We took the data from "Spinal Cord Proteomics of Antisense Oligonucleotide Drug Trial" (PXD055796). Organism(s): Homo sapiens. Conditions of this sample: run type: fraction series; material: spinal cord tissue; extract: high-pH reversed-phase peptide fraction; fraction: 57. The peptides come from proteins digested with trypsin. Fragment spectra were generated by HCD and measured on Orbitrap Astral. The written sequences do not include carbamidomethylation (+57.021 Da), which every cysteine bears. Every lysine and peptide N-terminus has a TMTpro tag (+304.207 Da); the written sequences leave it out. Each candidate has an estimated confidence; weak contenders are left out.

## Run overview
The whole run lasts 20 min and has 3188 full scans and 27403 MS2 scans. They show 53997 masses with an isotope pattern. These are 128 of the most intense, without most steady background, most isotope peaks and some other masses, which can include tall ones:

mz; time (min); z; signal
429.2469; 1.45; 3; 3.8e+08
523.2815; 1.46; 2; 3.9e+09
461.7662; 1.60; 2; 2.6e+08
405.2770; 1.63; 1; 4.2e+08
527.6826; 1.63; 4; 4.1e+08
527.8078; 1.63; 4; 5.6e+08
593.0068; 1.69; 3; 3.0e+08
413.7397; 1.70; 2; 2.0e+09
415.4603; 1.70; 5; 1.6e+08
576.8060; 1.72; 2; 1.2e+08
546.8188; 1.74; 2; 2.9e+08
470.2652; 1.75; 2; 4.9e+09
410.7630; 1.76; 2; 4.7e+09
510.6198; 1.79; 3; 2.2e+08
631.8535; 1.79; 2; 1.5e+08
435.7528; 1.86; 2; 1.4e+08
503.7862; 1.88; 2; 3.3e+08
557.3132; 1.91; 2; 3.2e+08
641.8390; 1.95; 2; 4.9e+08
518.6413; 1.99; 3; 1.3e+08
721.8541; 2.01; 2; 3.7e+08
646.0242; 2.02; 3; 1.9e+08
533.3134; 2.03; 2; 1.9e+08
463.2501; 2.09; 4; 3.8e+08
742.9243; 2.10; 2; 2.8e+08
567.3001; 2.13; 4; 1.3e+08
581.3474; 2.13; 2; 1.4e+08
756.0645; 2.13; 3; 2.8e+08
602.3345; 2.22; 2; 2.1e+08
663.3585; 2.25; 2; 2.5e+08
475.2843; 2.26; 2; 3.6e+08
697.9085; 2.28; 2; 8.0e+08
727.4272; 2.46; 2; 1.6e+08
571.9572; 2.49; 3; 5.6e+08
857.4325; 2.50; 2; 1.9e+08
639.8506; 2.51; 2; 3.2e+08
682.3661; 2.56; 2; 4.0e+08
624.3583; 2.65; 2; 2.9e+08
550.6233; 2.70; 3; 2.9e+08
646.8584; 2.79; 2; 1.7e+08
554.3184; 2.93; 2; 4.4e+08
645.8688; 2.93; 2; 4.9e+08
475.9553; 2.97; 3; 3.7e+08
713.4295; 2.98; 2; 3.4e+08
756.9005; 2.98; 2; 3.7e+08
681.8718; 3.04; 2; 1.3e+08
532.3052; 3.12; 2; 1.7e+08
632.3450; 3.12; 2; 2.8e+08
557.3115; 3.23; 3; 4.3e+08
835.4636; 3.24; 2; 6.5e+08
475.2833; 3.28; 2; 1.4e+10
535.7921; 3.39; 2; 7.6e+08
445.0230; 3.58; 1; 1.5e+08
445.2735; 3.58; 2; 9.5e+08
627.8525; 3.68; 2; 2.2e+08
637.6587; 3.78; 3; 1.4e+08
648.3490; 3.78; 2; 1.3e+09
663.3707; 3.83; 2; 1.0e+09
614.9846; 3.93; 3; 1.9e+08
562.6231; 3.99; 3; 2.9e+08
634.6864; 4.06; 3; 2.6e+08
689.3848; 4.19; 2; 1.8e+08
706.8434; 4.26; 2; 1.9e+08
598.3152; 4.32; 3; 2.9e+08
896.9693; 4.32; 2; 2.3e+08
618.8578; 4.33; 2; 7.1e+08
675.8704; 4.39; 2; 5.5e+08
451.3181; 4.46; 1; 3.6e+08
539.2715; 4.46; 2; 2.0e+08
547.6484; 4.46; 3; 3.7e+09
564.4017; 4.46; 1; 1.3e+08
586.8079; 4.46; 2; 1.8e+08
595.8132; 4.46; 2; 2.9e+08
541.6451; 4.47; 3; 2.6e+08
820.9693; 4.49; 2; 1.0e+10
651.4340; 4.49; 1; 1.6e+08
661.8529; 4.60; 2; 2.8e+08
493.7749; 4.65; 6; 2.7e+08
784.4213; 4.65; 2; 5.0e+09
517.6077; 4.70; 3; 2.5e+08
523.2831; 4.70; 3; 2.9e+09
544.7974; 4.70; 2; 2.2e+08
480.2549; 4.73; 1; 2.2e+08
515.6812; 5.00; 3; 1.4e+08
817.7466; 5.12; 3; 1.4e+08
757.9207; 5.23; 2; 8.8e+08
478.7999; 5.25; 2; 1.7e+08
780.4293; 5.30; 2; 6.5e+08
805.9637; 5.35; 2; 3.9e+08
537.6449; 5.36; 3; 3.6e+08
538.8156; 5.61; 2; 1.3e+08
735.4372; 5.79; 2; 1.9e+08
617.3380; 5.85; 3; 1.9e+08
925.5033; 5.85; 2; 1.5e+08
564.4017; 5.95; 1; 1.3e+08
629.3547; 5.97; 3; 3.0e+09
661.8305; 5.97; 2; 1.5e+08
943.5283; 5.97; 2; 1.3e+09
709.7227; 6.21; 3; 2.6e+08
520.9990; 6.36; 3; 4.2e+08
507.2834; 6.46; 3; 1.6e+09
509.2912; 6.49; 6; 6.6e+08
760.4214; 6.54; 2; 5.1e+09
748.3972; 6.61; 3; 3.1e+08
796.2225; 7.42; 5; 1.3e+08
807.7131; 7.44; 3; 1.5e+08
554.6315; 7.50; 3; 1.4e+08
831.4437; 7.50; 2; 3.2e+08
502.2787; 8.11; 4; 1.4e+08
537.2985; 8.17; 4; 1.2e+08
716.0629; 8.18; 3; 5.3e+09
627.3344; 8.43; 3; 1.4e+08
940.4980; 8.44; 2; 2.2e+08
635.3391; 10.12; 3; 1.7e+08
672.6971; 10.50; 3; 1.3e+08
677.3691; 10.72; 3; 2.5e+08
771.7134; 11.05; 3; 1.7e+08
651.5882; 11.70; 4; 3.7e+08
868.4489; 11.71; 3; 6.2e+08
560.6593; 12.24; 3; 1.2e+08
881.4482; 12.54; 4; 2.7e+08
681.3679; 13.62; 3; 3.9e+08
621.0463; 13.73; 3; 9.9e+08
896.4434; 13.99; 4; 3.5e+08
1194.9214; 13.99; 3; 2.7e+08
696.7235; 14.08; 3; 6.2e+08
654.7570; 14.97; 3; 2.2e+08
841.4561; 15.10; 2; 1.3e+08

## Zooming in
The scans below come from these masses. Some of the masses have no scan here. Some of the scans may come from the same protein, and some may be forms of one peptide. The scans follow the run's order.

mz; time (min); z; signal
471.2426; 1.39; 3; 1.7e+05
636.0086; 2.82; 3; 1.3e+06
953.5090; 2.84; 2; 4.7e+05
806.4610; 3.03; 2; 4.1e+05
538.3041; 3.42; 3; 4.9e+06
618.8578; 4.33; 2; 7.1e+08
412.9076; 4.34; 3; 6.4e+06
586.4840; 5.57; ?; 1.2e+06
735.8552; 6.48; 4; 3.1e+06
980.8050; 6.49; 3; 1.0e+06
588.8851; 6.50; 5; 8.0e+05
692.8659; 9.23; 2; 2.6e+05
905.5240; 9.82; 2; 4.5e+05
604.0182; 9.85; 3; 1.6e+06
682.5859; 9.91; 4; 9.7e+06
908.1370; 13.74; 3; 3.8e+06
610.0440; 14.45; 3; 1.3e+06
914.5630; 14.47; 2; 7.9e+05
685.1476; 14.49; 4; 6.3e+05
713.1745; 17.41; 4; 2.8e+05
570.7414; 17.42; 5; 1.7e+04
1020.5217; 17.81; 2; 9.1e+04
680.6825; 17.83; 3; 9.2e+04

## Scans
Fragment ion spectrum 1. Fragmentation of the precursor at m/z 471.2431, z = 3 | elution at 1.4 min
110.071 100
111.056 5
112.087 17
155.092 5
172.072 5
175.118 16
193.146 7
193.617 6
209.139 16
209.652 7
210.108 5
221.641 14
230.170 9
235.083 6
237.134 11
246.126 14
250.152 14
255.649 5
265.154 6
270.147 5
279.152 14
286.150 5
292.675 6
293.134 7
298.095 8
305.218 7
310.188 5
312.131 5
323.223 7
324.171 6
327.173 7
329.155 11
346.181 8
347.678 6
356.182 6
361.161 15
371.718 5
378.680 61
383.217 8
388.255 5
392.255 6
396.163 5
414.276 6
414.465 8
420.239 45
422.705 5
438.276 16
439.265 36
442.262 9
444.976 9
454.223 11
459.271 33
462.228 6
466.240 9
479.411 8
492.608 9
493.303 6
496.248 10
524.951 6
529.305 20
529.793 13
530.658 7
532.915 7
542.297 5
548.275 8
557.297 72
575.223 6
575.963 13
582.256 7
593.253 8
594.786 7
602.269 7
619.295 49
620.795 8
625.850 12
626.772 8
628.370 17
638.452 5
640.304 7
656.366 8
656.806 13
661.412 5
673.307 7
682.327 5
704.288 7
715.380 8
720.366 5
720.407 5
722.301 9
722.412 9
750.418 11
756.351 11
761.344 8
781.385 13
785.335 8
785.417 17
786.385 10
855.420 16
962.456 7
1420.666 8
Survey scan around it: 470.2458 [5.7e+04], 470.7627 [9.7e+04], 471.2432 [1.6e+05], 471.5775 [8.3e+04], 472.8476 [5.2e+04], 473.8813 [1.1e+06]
Best candidate: DHVHCLGNR
Confidence in the match: 99%
Source protein: TM2 domain-containing protein 3 (TM2D3, Q9BRN9)
What each peak is: [(110.071, "H immonium"), (112.087, "R-NH3 immonium"), (172.072, "int(GN)"), (175.118, "y1"), (209.139, "int(HV-CO)"), (237.134, "int(HV)"), (270.147, "b2-H2O++"), (279.152, "b2++"), (298.095, "int(HC)"), (329.155, "y3-NH3"), (346.181, "y3"), (378.680, "y6++"), (420.239, "b1"), (529.305, "a2"), (557.297, "b2"), (602.269, "y5-NH3"), (619.295, "y5"), (628.370, "a3"), (656.366, "b3"), (756.351, "y6"), (855.420, "y7")]

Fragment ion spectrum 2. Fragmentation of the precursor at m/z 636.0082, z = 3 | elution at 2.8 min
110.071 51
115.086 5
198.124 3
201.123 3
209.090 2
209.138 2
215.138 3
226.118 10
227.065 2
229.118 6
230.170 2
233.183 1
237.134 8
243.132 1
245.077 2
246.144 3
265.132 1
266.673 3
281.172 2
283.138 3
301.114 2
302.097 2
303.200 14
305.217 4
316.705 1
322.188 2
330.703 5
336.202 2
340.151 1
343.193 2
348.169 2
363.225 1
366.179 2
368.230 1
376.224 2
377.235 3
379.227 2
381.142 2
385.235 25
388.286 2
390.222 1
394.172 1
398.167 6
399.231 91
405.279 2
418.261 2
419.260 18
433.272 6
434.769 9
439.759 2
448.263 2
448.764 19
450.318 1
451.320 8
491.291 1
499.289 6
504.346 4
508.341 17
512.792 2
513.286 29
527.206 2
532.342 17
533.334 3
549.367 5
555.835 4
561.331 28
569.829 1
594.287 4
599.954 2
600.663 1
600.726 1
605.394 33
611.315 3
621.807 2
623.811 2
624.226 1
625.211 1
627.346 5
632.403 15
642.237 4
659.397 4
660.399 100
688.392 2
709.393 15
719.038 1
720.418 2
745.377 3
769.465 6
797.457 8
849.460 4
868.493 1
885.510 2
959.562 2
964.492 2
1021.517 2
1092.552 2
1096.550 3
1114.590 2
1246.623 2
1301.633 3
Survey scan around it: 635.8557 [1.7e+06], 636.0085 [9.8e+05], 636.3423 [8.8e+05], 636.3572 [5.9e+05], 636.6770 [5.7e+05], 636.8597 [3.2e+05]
Best candidate: NLQPQGDEDPGK
Confidence in the match: 99%
Source protein: TBC1 domain family member 9B (TBC1D9B, Q66K14)
What each peak is: [(283.138, "int(PQG)"), (301.114, "int(QGD)"), (302.097, "int(GDE)"), (303.200, "y3++"), (305.217, "tag ion"), (398.167, "int(PQGD)"), (419.260, "b1"), (451.320, "y1"), (504.346, "a2"), (508.341, "y2"), (527.206, "int(PQGDE)"), (532.342, "b2"), (605.394, "y3"), (623.811, "y9++"), (632.403, "a3"), (642.237, "int(PQGDED)"), (660.399, "b3"), (720.418, "y4"), (849.460, "y5"), (868.493, "b5-NH3"), (885.510, "b5"), (964.492, "y6"), (1021.517, "y7"), (1246.623, "y9"), (1301.633, "b9")]

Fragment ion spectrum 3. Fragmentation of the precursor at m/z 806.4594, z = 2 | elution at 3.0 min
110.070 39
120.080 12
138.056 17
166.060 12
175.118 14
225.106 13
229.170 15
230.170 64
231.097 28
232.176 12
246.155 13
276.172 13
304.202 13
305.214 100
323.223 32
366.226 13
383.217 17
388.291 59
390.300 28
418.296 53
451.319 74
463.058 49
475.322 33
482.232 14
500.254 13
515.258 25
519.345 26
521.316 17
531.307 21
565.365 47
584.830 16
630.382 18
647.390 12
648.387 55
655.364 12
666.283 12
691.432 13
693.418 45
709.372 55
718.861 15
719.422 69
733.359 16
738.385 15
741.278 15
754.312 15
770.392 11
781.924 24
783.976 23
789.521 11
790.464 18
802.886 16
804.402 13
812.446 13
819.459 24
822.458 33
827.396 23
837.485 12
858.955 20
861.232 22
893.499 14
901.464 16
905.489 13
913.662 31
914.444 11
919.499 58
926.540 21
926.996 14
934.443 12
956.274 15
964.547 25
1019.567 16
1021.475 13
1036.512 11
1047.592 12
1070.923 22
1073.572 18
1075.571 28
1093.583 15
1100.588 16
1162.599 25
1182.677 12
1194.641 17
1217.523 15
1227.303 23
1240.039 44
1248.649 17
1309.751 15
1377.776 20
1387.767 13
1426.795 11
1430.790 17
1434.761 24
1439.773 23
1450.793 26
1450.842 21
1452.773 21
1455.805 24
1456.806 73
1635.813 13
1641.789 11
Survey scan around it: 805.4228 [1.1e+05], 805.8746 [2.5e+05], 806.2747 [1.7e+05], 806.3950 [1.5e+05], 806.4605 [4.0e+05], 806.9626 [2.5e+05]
Best candidate: LTEAAEQNK
Confidence in the match: 99%
Source protein: Neurofilament medium polypeptide (NEFM, P07197)
What each peak is: [(305.214, "tag ion"), (390.300, "a1"), (418.296, "b1"), (451.319, "y1"), (519.345, "b2"), (565.365, "y2"), (630.382, "b3-H2O"), (648.387, "b3"), (691.432, "a4"), (693.418, "y3"), (719.422, "b4"), (790.464, "b5"), (822.458, "y4"), (893.499, "y5"), (919.499, "b6"), (964.547, "y6"), (1075.571, "y7-H2O"), (1093.583, "y7"), (1194.641, "y8")]

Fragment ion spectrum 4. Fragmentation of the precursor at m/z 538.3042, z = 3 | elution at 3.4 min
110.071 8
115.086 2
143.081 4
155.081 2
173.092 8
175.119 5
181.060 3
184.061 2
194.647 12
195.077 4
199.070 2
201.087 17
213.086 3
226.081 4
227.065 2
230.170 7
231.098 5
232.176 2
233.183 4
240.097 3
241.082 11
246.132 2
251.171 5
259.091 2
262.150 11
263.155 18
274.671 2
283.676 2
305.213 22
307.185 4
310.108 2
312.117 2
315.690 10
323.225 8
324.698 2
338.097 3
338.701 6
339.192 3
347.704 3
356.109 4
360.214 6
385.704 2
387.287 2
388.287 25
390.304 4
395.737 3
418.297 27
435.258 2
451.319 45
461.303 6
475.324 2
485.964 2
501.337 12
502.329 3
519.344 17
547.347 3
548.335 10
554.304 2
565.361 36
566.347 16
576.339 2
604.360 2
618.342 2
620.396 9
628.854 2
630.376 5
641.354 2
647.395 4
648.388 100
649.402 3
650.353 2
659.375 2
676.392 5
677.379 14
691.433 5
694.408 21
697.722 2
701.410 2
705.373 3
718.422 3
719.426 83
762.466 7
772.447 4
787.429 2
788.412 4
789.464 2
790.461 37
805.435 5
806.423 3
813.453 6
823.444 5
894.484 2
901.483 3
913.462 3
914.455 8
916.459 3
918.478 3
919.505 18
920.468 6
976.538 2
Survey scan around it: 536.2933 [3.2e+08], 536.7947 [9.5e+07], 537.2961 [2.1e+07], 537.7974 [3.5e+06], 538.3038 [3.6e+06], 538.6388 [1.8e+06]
Against scan 3, the neutral mass is about 0.99 Da heavier. Shared peaks include that scan's b1, b2, b3, b4, b5, b6 and y1. Shifted by that mass: scan 3's y2 to 566.347, y3 to 694.408, y4 to 823.444, y5 to 894.484.
Best candidate: LTEAAEQN(deam)K
Confidence in the match: 80%
Other possibilities: LTEAAEQ(deam)NK [20%]
The site of the modification is ambiguous.
Source protein: Neurofilament medium polypeptide (NEFM, P07197)
What each peak is for the first candidate: [(115.086, "int(AA-CO)"), (143.081, "int(AA)"), (173.092, "int(EA-CO)"), (201.087, "int(EA)"), (213.086, "int(TE-H2O)"), (231.098, "int(TE)"), (283.676, "y2++"), (305.213, "tag ion"), (339.192, "y3-NH3++"), (347.704, "y3++"), (390.304, "a1"), (418.297, "b1"), (451.319, "y1"), (501.337, "b2-H2O"), (519.344, "b2"), (548.335, "y2-H2O"), (566.347, "y2"), (620.396, "a3"), (630.376, "b3-H2O"), (648.388, "b3"), (676.392, "y3-H2O"), (677.379, "y3-NH3"), (691.433, "a4"), (694.408, "y3"), (701.410, "b4-H2O"), (719.426, "b4"), (762.466, "a5"), (772.447, "b5-H2O"), (790.461, "b5"), (805.435, "y4-H2O"), (806.423, "y4-NH3"), (823.444, "y4"), (894.484, "y5"), (919.505, "b6")]

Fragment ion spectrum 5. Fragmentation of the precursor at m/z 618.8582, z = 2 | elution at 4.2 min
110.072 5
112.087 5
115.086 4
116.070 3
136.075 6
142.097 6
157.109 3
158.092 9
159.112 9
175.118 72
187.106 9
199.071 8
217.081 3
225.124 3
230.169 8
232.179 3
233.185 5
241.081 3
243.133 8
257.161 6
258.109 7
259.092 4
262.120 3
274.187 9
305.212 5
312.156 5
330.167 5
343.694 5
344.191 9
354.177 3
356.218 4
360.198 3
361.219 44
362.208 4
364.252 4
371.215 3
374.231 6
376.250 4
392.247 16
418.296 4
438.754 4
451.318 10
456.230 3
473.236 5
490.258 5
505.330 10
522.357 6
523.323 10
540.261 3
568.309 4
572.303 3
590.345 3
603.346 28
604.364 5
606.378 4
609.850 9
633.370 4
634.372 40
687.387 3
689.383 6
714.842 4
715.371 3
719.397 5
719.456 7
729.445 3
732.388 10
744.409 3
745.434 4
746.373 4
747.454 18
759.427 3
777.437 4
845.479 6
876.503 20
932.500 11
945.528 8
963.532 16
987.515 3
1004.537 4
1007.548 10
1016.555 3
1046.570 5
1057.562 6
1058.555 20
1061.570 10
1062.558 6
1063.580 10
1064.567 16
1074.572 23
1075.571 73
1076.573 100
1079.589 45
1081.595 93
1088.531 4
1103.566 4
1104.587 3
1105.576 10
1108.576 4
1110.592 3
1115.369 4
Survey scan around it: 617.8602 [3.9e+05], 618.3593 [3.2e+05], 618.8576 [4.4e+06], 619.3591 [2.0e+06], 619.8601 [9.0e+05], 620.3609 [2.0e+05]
Best candidate: SIELESVR
Confidence in the match: 99%
Source protein: Neurofilament medium polypeptide (NEFM, P07197)
What each peak is: [(112.087, "R-NH3 immonium"), (157.109, "y1-H2O"), (158.092, "y1-NH3"), (175.118, "y1"), (257.161, "y2-NH3"), (274.187, "y2"), (305.212, "tag ion"), (312.156, "int(LES-H2O)"), (330.167, "int(LES)"), (344.191, "y3-NH3"), (356.218, "int(IEL)"), (361.219, "y3"), (364.252, "a1"), (392.247, "b1"), (473.236, "y4-NH3"), (490.258, "y4"), (505.330, "b2"), (603.346, "y5"), (606.378, "a3"), (609.850, "precursor-H2O++"), (634.372, "b3"), (719.456, "a4"), (729.445, "b4-H2O"), (732.388, "y6"), (747.454, "b4"), (845.479, "y7"), (876.503, "b5"), (945.528, "b6-H2O"), (963.532, "b6")]

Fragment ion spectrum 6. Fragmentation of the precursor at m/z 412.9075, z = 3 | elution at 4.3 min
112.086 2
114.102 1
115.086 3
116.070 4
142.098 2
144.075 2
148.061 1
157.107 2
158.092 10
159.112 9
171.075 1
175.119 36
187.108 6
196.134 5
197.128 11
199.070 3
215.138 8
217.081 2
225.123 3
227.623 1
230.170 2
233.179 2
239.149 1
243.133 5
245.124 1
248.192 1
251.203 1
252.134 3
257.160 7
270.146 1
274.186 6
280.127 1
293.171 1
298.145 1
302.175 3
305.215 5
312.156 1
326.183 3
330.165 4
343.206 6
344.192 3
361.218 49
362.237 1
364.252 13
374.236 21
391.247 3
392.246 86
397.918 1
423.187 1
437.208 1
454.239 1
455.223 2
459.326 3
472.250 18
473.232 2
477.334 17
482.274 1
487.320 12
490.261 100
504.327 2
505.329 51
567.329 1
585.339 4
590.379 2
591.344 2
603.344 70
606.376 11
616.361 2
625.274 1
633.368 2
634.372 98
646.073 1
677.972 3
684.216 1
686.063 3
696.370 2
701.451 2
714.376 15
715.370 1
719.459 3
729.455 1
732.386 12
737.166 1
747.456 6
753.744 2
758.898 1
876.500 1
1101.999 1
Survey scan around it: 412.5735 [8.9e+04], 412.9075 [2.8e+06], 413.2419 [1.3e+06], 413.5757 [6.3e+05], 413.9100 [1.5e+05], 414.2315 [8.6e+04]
Same neutral mass as scan 5, in a different charge state and at about the same time. The peaks in common include that scan's b4, b5, y1, y2, y3, y4, y5 and y6.
Best candidate: SIELESVR
Confidence in the match: 99%
Source protein: Neurofilament medium polypeptide (NEFM, P07197)
What each peak is: [(112.086, "R-NH3 immonium"), (157.107, "y1-H2O"), (158.092, "y1-NH3"), (159.112, "int(SV-CO)"), (175.119, "y1"), (187.108, "int(SV)"), (199.070, "int(ES-H2O)"), (215.138, "int(IE-CO)"), (217.081, "int(ES)"), (225.123, "int(IE-H2O)"), (243.133, "int(IE)"), (257.160, "y2-NH3"), (274.186, "y2"), (293.171, "y5-H2O++"), (302.175, "y5++"), (305.215, "tag ion"), (312.156, "int(LES-H2O)"), (330.165, "int(LES)"), (343.206, "y3-H2O"), (344.192, "y3-NH3"), (361.218, "y3"), (364.252, "a1"), (392.246, "b1"), (472.250, "y4-H2O"), (473.232, "y4-NH3"), (477.334, "a2"), (487.320, "b2-H2O"), (490.261, "y4"), (505.329, "b2"), (585.339, "y5-H2O"), (603.344, "y5"), (606.376, "a3"), (616.361, "b3-H2O"), (634.372, "b3"), (714.376, "y6-H2O"), (719.459, "a4"), (732.386, "y6"), (747.456, "b4"), (876.500, "b5")]

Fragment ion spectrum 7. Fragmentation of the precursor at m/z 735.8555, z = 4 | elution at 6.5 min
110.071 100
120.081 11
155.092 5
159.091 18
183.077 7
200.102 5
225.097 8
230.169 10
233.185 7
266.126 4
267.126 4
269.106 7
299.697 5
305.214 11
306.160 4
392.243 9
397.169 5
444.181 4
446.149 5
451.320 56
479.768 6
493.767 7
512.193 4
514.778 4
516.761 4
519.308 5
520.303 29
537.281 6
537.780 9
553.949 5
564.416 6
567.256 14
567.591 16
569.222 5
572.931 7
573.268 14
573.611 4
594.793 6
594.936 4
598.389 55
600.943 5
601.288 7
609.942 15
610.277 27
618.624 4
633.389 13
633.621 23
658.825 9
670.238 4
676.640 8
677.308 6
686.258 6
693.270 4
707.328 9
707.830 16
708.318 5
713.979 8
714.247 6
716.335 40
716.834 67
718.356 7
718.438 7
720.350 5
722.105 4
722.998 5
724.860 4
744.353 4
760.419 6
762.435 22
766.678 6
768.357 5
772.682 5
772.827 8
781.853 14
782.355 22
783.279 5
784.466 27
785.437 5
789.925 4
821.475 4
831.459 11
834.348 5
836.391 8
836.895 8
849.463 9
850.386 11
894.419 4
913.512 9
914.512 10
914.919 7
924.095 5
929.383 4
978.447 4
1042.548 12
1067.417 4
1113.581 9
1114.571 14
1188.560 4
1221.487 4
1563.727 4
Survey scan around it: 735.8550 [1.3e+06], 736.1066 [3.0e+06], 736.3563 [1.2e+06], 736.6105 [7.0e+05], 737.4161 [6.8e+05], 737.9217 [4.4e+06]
Best candidate: SQLESHSDQN(deam)MHQAEEWFK
Confidence in the match: 95%
Source protein: Neurofilament medium polypeptide (NEFM, P07197)
What each peak is: [(110.071, "H immonium"), (120.081, "F immonium"), (159.091, "W immonium"), (200.102, "int(QA)"), (225.097, "int(SH)"), (266.126, "int(HQ)"), (269.106, "int(MH)"), (299.697, "y2++"), (305.214, "tag ion"), (392.243, "b1"), (446.149, "int(SDQN(deam))"), (451.320, "y1"), (493.767, "b6++"), (512.193, "int(QN(deam)MH)"), (520.303, "b2"), (537.281, "b7++"), (567.256, "b12+++"), (567.591, "b12+++ iso1"), (594.793, "b8++"), (598.389, "y2"), (609.942, "b13+++"), (610.277, "b13+++ iso1"), (633.389, "b3"), (633.621, "b14+++"), (658.825, "b9++"), (676.640, "b15+++"), (707.328, "b10-H2O++"), (707.830, "b10-NH3++"), (716.335, "b10++"), (716.834, "b10++ iso1"), (762.435, "b4"), (781.853, "b11++"), (782.355, "b11++ iso1"), (784.466, "y3"), (831.459, "b5-H2O"), (849.463, "b5"), (850.386, "b12++"), (913.512, "y4"), (914.512, "y4 iso1"), (1042.548, "y5"), (1113.581, "y6"), (1188.560, "b8")]

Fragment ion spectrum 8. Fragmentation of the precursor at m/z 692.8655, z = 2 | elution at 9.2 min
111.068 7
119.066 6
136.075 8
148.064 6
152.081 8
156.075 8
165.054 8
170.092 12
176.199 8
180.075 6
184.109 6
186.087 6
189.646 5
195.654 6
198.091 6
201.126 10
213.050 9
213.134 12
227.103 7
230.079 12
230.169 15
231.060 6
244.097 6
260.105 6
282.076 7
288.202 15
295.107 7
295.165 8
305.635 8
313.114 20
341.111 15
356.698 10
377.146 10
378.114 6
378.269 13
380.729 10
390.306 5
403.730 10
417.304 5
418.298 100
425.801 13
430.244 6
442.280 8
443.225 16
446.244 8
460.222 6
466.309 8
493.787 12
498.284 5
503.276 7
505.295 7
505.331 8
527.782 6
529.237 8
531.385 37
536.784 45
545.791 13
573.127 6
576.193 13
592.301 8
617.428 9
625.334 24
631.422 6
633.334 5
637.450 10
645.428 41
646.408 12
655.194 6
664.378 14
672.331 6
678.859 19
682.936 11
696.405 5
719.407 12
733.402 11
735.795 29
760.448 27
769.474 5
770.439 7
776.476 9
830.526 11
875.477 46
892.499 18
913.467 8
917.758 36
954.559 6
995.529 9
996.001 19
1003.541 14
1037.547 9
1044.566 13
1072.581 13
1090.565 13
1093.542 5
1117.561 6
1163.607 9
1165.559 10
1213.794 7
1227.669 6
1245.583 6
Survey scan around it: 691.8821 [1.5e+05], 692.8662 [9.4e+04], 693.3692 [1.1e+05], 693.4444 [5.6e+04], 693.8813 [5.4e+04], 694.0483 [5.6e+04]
Best candidate: IINDDQSLY
Confidence in the match: 99%
Source protein: Dihydropyrimidinase-related protein 1 (CRMP1, Q14194)
What each peak is: [(136.075, "Y immonium"), (295.165, "y2"), (390.306, "a1"), (418.298, "b1"), (531.385, "b2"), (617.428, "a3"), (645.428, "b3"), (760.448, "b4"), (875.477, "b5"), (1003.541, "b6"), (1072.581, "b7-H2O"), (1090.565, "b7")]

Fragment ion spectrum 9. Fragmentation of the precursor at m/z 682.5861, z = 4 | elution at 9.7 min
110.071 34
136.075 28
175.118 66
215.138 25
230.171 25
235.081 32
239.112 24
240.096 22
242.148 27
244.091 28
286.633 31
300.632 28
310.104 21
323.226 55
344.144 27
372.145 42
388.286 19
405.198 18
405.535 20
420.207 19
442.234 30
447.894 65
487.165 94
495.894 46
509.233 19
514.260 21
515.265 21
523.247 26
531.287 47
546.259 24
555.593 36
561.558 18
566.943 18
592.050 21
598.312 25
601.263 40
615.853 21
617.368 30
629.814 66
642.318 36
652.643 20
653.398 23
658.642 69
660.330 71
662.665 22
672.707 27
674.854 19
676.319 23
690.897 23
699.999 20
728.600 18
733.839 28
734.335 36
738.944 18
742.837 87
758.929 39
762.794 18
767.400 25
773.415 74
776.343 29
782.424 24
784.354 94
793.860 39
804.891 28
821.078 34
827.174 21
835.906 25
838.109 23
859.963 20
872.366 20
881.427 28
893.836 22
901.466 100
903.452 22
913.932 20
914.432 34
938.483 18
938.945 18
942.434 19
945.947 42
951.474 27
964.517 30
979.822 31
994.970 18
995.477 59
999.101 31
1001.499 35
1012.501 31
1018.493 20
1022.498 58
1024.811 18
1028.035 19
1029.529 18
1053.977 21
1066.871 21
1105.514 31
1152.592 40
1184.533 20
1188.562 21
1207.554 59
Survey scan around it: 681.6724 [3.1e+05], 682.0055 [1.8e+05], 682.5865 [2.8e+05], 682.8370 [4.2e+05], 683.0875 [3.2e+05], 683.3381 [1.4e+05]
Best candidate: HNHDLSSYQ(-nh3)DTIQQLENELR
Confidence in the match: 25%
Other possibilities: HN(-nh3)HDLSSYQDTIQQLENELR [15%]
The site of the modification is ambiguous.
Source protein: Neurofilament medium polypeptide (NEFM, P07197), if the peptide is right
What each peak is for the first candidate: [(110.071, "H immonium"), (136.075, "Y immonium"), (175.118, "y1"), (420.207, "b8+++"), (442.234, "y7-H2O++"), (514.260, "y4-NH3"), (515.265, "y8++"), (531.287, "y4"), (566.943, "b12+++"), (629.814, "b8++"), (642.318, "y5-H2O"), (660.330, "y5"), (676.319, "b9-H2O++"), (733.839, "b10-H2O++"), (734.335, "b10-NH3++"), (742.837, "b10++"), (773.415, "y6"), (784.354, "b11-H2O++"), (901.466, "y7"), (913.932, "b13++"), (914.432, "b13++ iso1"), (951.474, "y16-H2O++"), (1012.501, "y8-NH3"), (1029.529, "y8")]

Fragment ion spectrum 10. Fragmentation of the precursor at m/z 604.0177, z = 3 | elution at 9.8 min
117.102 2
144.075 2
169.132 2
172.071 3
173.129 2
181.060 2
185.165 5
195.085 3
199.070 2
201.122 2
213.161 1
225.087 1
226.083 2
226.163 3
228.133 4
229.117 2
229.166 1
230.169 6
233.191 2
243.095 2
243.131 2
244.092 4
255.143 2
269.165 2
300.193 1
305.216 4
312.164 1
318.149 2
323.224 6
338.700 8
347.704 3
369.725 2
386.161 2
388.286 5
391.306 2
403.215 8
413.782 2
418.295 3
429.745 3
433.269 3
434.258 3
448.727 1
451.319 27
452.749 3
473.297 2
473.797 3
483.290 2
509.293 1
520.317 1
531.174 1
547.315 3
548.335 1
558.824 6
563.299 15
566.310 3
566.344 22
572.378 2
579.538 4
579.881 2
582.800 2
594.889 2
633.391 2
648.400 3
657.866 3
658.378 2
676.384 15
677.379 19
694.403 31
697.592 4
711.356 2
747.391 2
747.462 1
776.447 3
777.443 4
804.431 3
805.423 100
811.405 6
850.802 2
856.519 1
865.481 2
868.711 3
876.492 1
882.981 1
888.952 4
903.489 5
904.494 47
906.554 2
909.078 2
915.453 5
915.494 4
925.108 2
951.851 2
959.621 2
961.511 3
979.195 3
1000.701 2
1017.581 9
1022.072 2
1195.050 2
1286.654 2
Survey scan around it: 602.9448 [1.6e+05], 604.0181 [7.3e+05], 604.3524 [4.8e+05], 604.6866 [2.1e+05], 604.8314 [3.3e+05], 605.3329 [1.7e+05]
Best candidate: EELEVLVQDK
Confidence in the match: 99%
Source protein: Dihydropyrimidinase-related protein 1 (CRMP1, Q14194)
What each peak is: [(185.165, "int(VL-CO)"), (201.122, "int(EV-CO)"), (213.161, "int(VL)"), (226.163, "y1++"), (228.133, "int(VQ)"), (229.117, "int(EV)"), (243.131, "int(EL)"), (244.092, "int(QD)"), (305.216, "tag ion"), (338.700, "y3-H2O++"), (347.704, "y3++"), (434.258, "b1"), (451.319, "y1"), (548.335, "y2-H2O"), (558.824, "y7-H2O++"), (563.299, "b2"), (566.344, "y2"), (658.378, "b3-H2O"), (676.384, "b3"), (677.379, "y3-NH3"), (694.403, "y3"), (776.447, "y4-NH3"), (805.423, "b4"), (904.494, "b5"), (906.554, "y5"), (1017.581, "b6")]

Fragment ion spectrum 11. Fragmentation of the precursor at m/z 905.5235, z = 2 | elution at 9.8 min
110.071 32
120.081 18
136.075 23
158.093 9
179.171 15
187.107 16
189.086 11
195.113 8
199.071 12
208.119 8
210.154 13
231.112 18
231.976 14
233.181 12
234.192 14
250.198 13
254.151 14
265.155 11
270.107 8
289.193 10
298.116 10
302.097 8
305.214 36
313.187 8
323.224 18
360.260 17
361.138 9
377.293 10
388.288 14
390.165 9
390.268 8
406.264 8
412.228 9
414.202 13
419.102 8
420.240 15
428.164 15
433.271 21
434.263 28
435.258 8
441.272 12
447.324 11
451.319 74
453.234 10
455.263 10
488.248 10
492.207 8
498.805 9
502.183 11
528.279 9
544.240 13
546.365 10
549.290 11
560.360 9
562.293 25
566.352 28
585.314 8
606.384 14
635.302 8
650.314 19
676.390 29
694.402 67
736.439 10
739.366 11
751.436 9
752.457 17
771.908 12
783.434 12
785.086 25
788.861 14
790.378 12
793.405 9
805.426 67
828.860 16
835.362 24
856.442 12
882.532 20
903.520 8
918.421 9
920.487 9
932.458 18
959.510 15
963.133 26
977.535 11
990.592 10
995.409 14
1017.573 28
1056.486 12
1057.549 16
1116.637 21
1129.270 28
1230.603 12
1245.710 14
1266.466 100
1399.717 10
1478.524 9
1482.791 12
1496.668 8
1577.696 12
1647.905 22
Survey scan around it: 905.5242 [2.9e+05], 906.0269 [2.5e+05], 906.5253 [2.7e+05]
Same neutral mass as scan 10, at another charge and at about the same time. The peaks in common include scan 10's b1, b3, b4, b6, y1, y2 and y3.
Best candidate: EELEVLVQDK
Confidence in the match: 99%
Source protein: Dihydropyrimidinase-related protein 1 (CRMP1, Q14194)
What each peak is: [(305.214, "tag ion"), (406.264, "a1"), (434.263, "b1"), (441.272, "int(EVLV)"), (451.319, "y1"), (566.352, "y2"), (676.390, "b3"), (694.402, "y3"), (805.426, "b4"), (1017.573, "b6"), (1116.637, "b7")]

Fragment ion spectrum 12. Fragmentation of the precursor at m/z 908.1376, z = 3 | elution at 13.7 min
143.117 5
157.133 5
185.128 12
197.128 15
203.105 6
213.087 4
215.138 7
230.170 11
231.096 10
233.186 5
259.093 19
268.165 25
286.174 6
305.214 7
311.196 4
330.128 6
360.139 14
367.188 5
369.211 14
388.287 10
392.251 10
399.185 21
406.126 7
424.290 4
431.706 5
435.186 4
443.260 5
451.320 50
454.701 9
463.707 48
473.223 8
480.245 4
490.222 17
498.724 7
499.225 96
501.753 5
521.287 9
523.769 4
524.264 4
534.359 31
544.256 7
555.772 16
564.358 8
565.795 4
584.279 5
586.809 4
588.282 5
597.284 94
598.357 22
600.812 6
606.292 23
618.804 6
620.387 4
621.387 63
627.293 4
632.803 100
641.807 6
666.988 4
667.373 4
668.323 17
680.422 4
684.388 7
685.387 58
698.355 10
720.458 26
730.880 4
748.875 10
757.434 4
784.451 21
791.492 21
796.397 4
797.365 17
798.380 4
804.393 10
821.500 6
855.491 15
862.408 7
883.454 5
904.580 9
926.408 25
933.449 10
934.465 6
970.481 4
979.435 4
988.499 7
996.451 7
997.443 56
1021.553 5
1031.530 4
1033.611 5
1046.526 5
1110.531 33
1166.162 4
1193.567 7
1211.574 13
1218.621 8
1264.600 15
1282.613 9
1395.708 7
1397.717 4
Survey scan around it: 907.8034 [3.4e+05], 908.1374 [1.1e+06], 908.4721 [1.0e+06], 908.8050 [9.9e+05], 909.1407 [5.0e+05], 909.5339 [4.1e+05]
Best candidate: SEM(ox)EEALTAITEELAVSM(ox)K
Confidence in the match: 99%
Source protein: Neurofilament medium polypeptide (NEFM, P07197)
What each peak is: [(268.165, "int(ALT-H2O)"), (286.174, "int(ALT)"), (305.214, "tag ion"), (330.128, "int(EEA)"), (360.139, "int(TEE)"), (392.251, "b1"), (406.126, "int(EM(ox)E)"), (451.320, "y1"), (473.223, "int(ITEE)"), (521.287, "b2"), (534.359, "y2-CH4SO"), (598.357, "y2"), (621.387, "y3-CH4SO"), (667.373, "y3-H2O"), (668.323, "b3"), (685.387, "y3"), (720.458, "y4-CH4SO"), (784.451, "y4"), (791.492, "y5-CH4SO"), (797.365, "b4"), (855.491, "y5"), (862.408, "b5-CH4SO"), (904.580, "y6-CH4SO"), (926.408, "b5"), (933.449, "b6-CH4SO"), (979.435, "b6-H2O"), (997.443, "b6"), (1046.526, "b7-CH4SO"), (1110.531, "b7"), (1193.567, "b8-H2O"), (1211.574, "b8"), (1218.621, "b9-CH4SO"), (1264.600, "b9-H2O"), (1282.613, "b9"), (1395.708, "b10")]

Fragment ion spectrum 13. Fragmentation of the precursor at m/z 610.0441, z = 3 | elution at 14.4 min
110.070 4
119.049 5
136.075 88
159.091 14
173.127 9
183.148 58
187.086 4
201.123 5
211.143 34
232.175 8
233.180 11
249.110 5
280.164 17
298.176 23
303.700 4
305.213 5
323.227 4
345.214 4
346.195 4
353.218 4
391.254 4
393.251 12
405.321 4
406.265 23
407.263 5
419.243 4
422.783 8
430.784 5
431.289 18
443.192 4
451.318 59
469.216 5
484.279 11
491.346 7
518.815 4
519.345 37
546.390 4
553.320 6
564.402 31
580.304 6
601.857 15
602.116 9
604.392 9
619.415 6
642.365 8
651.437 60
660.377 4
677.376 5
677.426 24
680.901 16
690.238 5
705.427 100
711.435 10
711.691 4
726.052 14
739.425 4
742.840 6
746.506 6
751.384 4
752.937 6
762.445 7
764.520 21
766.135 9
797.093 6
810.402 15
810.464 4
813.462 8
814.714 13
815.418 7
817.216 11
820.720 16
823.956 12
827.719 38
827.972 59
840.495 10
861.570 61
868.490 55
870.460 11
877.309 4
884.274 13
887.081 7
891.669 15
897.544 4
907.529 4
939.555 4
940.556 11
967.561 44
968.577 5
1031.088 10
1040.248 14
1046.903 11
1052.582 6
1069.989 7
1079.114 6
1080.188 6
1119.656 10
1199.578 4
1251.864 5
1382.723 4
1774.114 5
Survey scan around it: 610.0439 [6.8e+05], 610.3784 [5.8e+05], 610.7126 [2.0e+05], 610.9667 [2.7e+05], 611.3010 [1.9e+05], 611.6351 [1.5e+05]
Best candidate: TLWYVPLSLK
Confidence in the match: 99%
Source protein: Cytosolic acyl coenzyme A thioester hydrolase (ACOT7, O00154)
What each peak is: [(136.075, "Y immonium"), (159.091, "W immonium"), (173.127, "int(LS-CO)"), (183.148, "int(PL-CO)"), (201.123, "int(LS)"), (211.143, "int(PL)"), (280.164, "int(PLS-H2O)"), (298.176, "int(PLS)"), (305.213, "tag ion"), (406.265, "b1"), (422.783, "y5-NH3++"), (431.289, "y5++"), (451.318, "y1"), (491.346, "a2"), (519.345, "b2"), (546.390, "y2-H2O"), (564.402, "y2"), (651.437, "y3"), (677.426, "a3"), (705.427, "b3"), (746.506, "y4-H2O"), (764.520, "y4"), (840.495, "a4"), (861.570, "y5"), (868.490, "b4"), (967.561, "b5")]

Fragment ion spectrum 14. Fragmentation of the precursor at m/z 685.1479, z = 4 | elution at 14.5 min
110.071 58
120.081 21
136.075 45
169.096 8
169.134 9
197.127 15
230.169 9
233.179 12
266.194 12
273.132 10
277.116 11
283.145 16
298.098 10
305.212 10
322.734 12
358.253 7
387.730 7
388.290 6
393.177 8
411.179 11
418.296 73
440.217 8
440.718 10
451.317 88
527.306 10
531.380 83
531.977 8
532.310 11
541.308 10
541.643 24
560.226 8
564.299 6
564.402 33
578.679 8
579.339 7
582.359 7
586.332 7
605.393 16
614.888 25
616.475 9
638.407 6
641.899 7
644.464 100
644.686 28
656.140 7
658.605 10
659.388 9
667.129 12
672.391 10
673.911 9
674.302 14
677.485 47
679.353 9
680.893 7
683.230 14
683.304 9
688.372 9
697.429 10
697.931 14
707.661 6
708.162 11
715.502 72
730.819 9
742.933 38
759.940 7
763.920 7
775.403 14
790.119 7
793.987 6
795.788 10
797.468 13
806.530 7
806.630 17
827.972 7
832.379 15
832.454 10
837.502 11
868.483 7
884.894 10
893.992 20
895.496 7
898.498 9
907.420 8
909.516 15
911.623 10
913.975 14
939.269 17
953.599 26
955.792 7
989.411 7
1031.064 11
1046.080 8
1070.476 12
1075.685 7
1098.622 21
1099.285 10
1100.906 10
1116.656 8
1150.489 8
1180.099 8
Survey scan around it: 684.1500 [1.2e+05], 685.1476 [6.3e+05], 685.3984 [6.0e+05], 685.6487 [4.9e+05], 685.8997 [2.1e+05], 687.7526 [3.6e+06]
Best candidate: LLLAPVYHCLHYFELLK
Confidence in the match: 99%
Source protein: Son of sevenless homolog 1 (SOS1, Q07889)
What each peak is: [(110.071, "H immonium"), (120.081, "F immonium"), (136.075, "Y immonium"), (169.096, "int(AP)"), (169.134, "int(PV-CO)"), (197.127, "int(PV)"), (277.116, "int(FE)"), (298.098, "int(HC)"), (305.212, "tag ion"), (411.179, "int(HCL)"), (418.296, "b1"), (451.317, "y1"), (531.380, "b2"), (541.308, "b11+++"), (560.226, "int(VYHC)"), (564.402, "y2"), (616.475, "a3"), (644.464, "b3"), (644.686, "b13+++"), (677.485, "y3"), (680.893, "precursor-NH3++++"), (715.502, "b4"), (742.933, "b10++"), (763.920, "y9++"), (806.530, "y4"), (832.454, "y10++"), (911.623, "b6"), (913.975, "y11++"), (953.599, "y5"), (1116.656, "y6")]

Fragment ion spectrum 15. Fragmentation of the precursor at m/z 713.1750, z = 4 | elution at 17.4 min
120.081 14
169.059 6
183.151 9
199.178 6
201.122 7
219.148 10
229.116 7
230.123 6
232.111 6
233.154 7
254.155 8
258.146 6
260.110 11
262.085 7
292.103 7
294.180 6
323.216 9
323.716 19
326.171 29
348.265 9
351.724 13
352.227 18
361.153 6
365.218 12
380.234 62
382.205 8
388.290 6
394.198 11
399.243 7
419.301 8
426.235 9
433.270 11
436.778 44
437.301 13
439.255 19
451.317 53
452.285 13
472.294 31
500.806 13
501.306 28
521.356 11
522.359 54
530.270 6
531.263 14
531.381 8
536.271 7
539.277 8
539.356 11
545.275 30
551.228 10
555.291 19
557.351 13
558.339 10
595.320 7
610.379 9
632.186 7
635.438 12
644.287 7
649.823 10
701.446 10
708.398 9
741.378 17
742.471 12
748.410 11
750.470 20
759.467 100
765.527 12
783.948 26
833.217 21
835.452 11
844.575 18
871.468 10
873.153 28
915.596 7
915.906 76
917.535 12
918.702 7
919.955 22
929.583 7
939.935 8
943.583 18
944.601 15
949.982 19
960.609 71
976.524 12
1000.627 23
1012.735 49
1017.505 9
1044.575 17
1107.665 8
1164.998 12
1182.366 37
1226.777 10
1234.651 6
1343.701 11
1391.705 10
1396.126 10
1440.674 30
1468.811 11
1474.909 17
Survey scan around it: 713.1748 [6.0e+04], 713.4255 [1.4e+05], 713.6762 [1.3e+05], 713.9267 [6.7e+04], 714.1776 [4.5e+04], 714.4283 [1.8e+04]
Best candidate: LINGGIAGLIGVTCVFPIDLAK
Confidence in the match: 99%
Source protein: Mitochondrial glutamate carrier 1 (SLC25A22, Q9H936)
What each peak is: [(120.081, "F immonium"), (258.146, "int(GVT)"), (326.171, "int(PID)"), (361.153, "int(VTC)"), (439.255, "int(PIDL)"), (451.317, "y1"), (472.294, "y6-NH3++"), (522.359, "y2"), (531.381, "b2"), (635.438, "y3"), (750.470, "y4"), (759.467, "b5"), (783.948, "y11++"), (915.596, "a7"), (943.583, "b7"), (960.609, "y6"), (1000.627, "b8"), (1107.665, "y7"), (1226.777, "b10")]

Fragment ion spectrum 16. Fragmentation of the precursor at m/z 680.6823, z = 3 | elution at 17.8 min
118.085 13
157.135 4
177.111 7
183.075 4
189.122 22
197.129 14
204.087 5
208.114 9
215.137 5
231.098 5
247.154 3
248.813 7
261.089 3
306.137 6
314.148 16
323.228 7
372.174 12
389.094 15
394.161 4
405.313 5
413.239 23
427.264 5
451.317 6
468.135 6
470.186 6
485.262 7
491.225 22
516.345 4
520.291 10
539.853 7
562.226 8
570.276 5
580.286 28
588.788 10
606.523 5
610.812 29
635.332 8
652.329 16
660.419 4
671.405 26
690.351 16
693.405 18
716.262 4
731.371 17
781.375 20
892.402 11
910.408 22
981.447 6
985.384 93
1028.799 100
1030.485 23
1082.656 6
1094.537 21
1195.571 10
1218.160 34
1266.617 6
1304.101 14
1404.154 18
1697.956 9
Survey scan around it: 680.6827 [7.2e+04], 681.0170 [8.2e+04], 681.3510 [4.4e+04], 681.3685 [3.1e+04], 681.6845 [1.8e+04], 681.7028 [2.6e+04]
Best candidate: SEMEEALTAITEELAV
Confidence in the match: 99%
Source protein: Neurofilament medium polypeptide (NEFM, P07197)
What each peak is: [(118.085, "y1"), (189.122, "y2"), (413.239, "y4-H2O"), (652.329, "b3"), (781.375, "b4"), (892.402, "b5-H2O"), (910.408, "b5"), (981.447, "b6"), (1094.537, "b7"), (1195.571, "b8"), (1266.617, "b9")]

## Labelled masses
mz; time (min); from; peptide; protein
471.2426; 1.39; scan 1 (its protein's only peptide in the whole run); DHVHCLGNR; TM2D3 (rests on one peptide)
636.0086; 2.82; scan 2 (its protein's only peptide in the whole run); NLQPQGDEDPGK; TBC1D9B (rests on one peptide)
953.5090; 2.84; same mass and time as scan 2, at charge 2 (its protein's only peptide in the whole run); NLQPQGDEDPGK; TBC1D9B (rests on one peptide)
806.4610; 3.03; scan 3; LTEAAEQNK; NEFM
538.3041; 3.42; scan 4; LTEAAEQN(deam)K (site uncertain); NEFM
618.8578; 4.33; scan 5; SIELESVR; NEFM
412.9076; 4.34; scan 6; SIELESVR; NEFM
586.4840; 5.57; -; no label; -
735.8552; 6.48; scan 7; SQLESHSDQN(deam)MHQAEEWFK; NEFM
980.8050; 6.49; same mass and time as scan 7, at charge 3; SQLESHSDQN(deam)MHQAEEWFK; NEFM
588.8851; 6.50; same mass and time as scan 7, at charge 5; SQLESHSDQN(deam)MHQAEEWFK; NEFM
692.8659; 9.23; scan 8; IINDDQSLY; CRMP1
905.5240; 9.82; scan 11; EELEVLVQDK; CRMP1
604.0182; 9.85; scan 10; EELEVLVQDK; CRMP1
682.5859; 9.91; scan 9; HNHDLSSYQ(-nh3)DTIQQLENELR (only a guess); NEFM, if the peptide is right
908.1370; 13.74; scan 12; SEM(ox)EEALTAITEELAVSM(ox)K; NEFM
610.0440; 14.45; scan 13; TLWYVPLSLK; ACOT7
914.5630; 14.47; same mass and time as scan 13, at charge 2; TLWYVPLSLK; ACOT7
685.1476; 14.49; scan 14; LLLAPVYHCLHYFELLK; SOS1
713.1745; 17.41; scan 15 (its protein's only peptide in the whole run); LINGGIAGLIGVTCVFPIDLAK; SLC25A22 (rests on one peptide)
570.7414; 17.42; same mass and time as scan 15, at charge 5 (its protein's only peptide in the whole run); LINGGIAGLIGVTCVFPIDLAK; SLC25A22 (rests on one peptide)
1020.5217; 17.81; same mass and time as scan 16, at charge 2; SEMEEALTAITEELAV; NEFM
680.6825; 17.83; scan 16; SEMEEALTAITEELAV; NEFM

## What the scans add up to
- Scans 3, 4, 5, 6, 7, 12 and 16: 5 peptides of Neurofilament medium polypeptide (NEFM, P07197). These scans cover residues 275-293, 299-307, 328-335 and 467-485 of its 916 residues. Scan 9 may belong here too.
- Scans 8, 10 and 11: 2 peptides of Dihydropyrimidinase-related protein 1 (CRMP1, Q14194). These scans cover residues 24-32 and 150-159 of its 572 residues.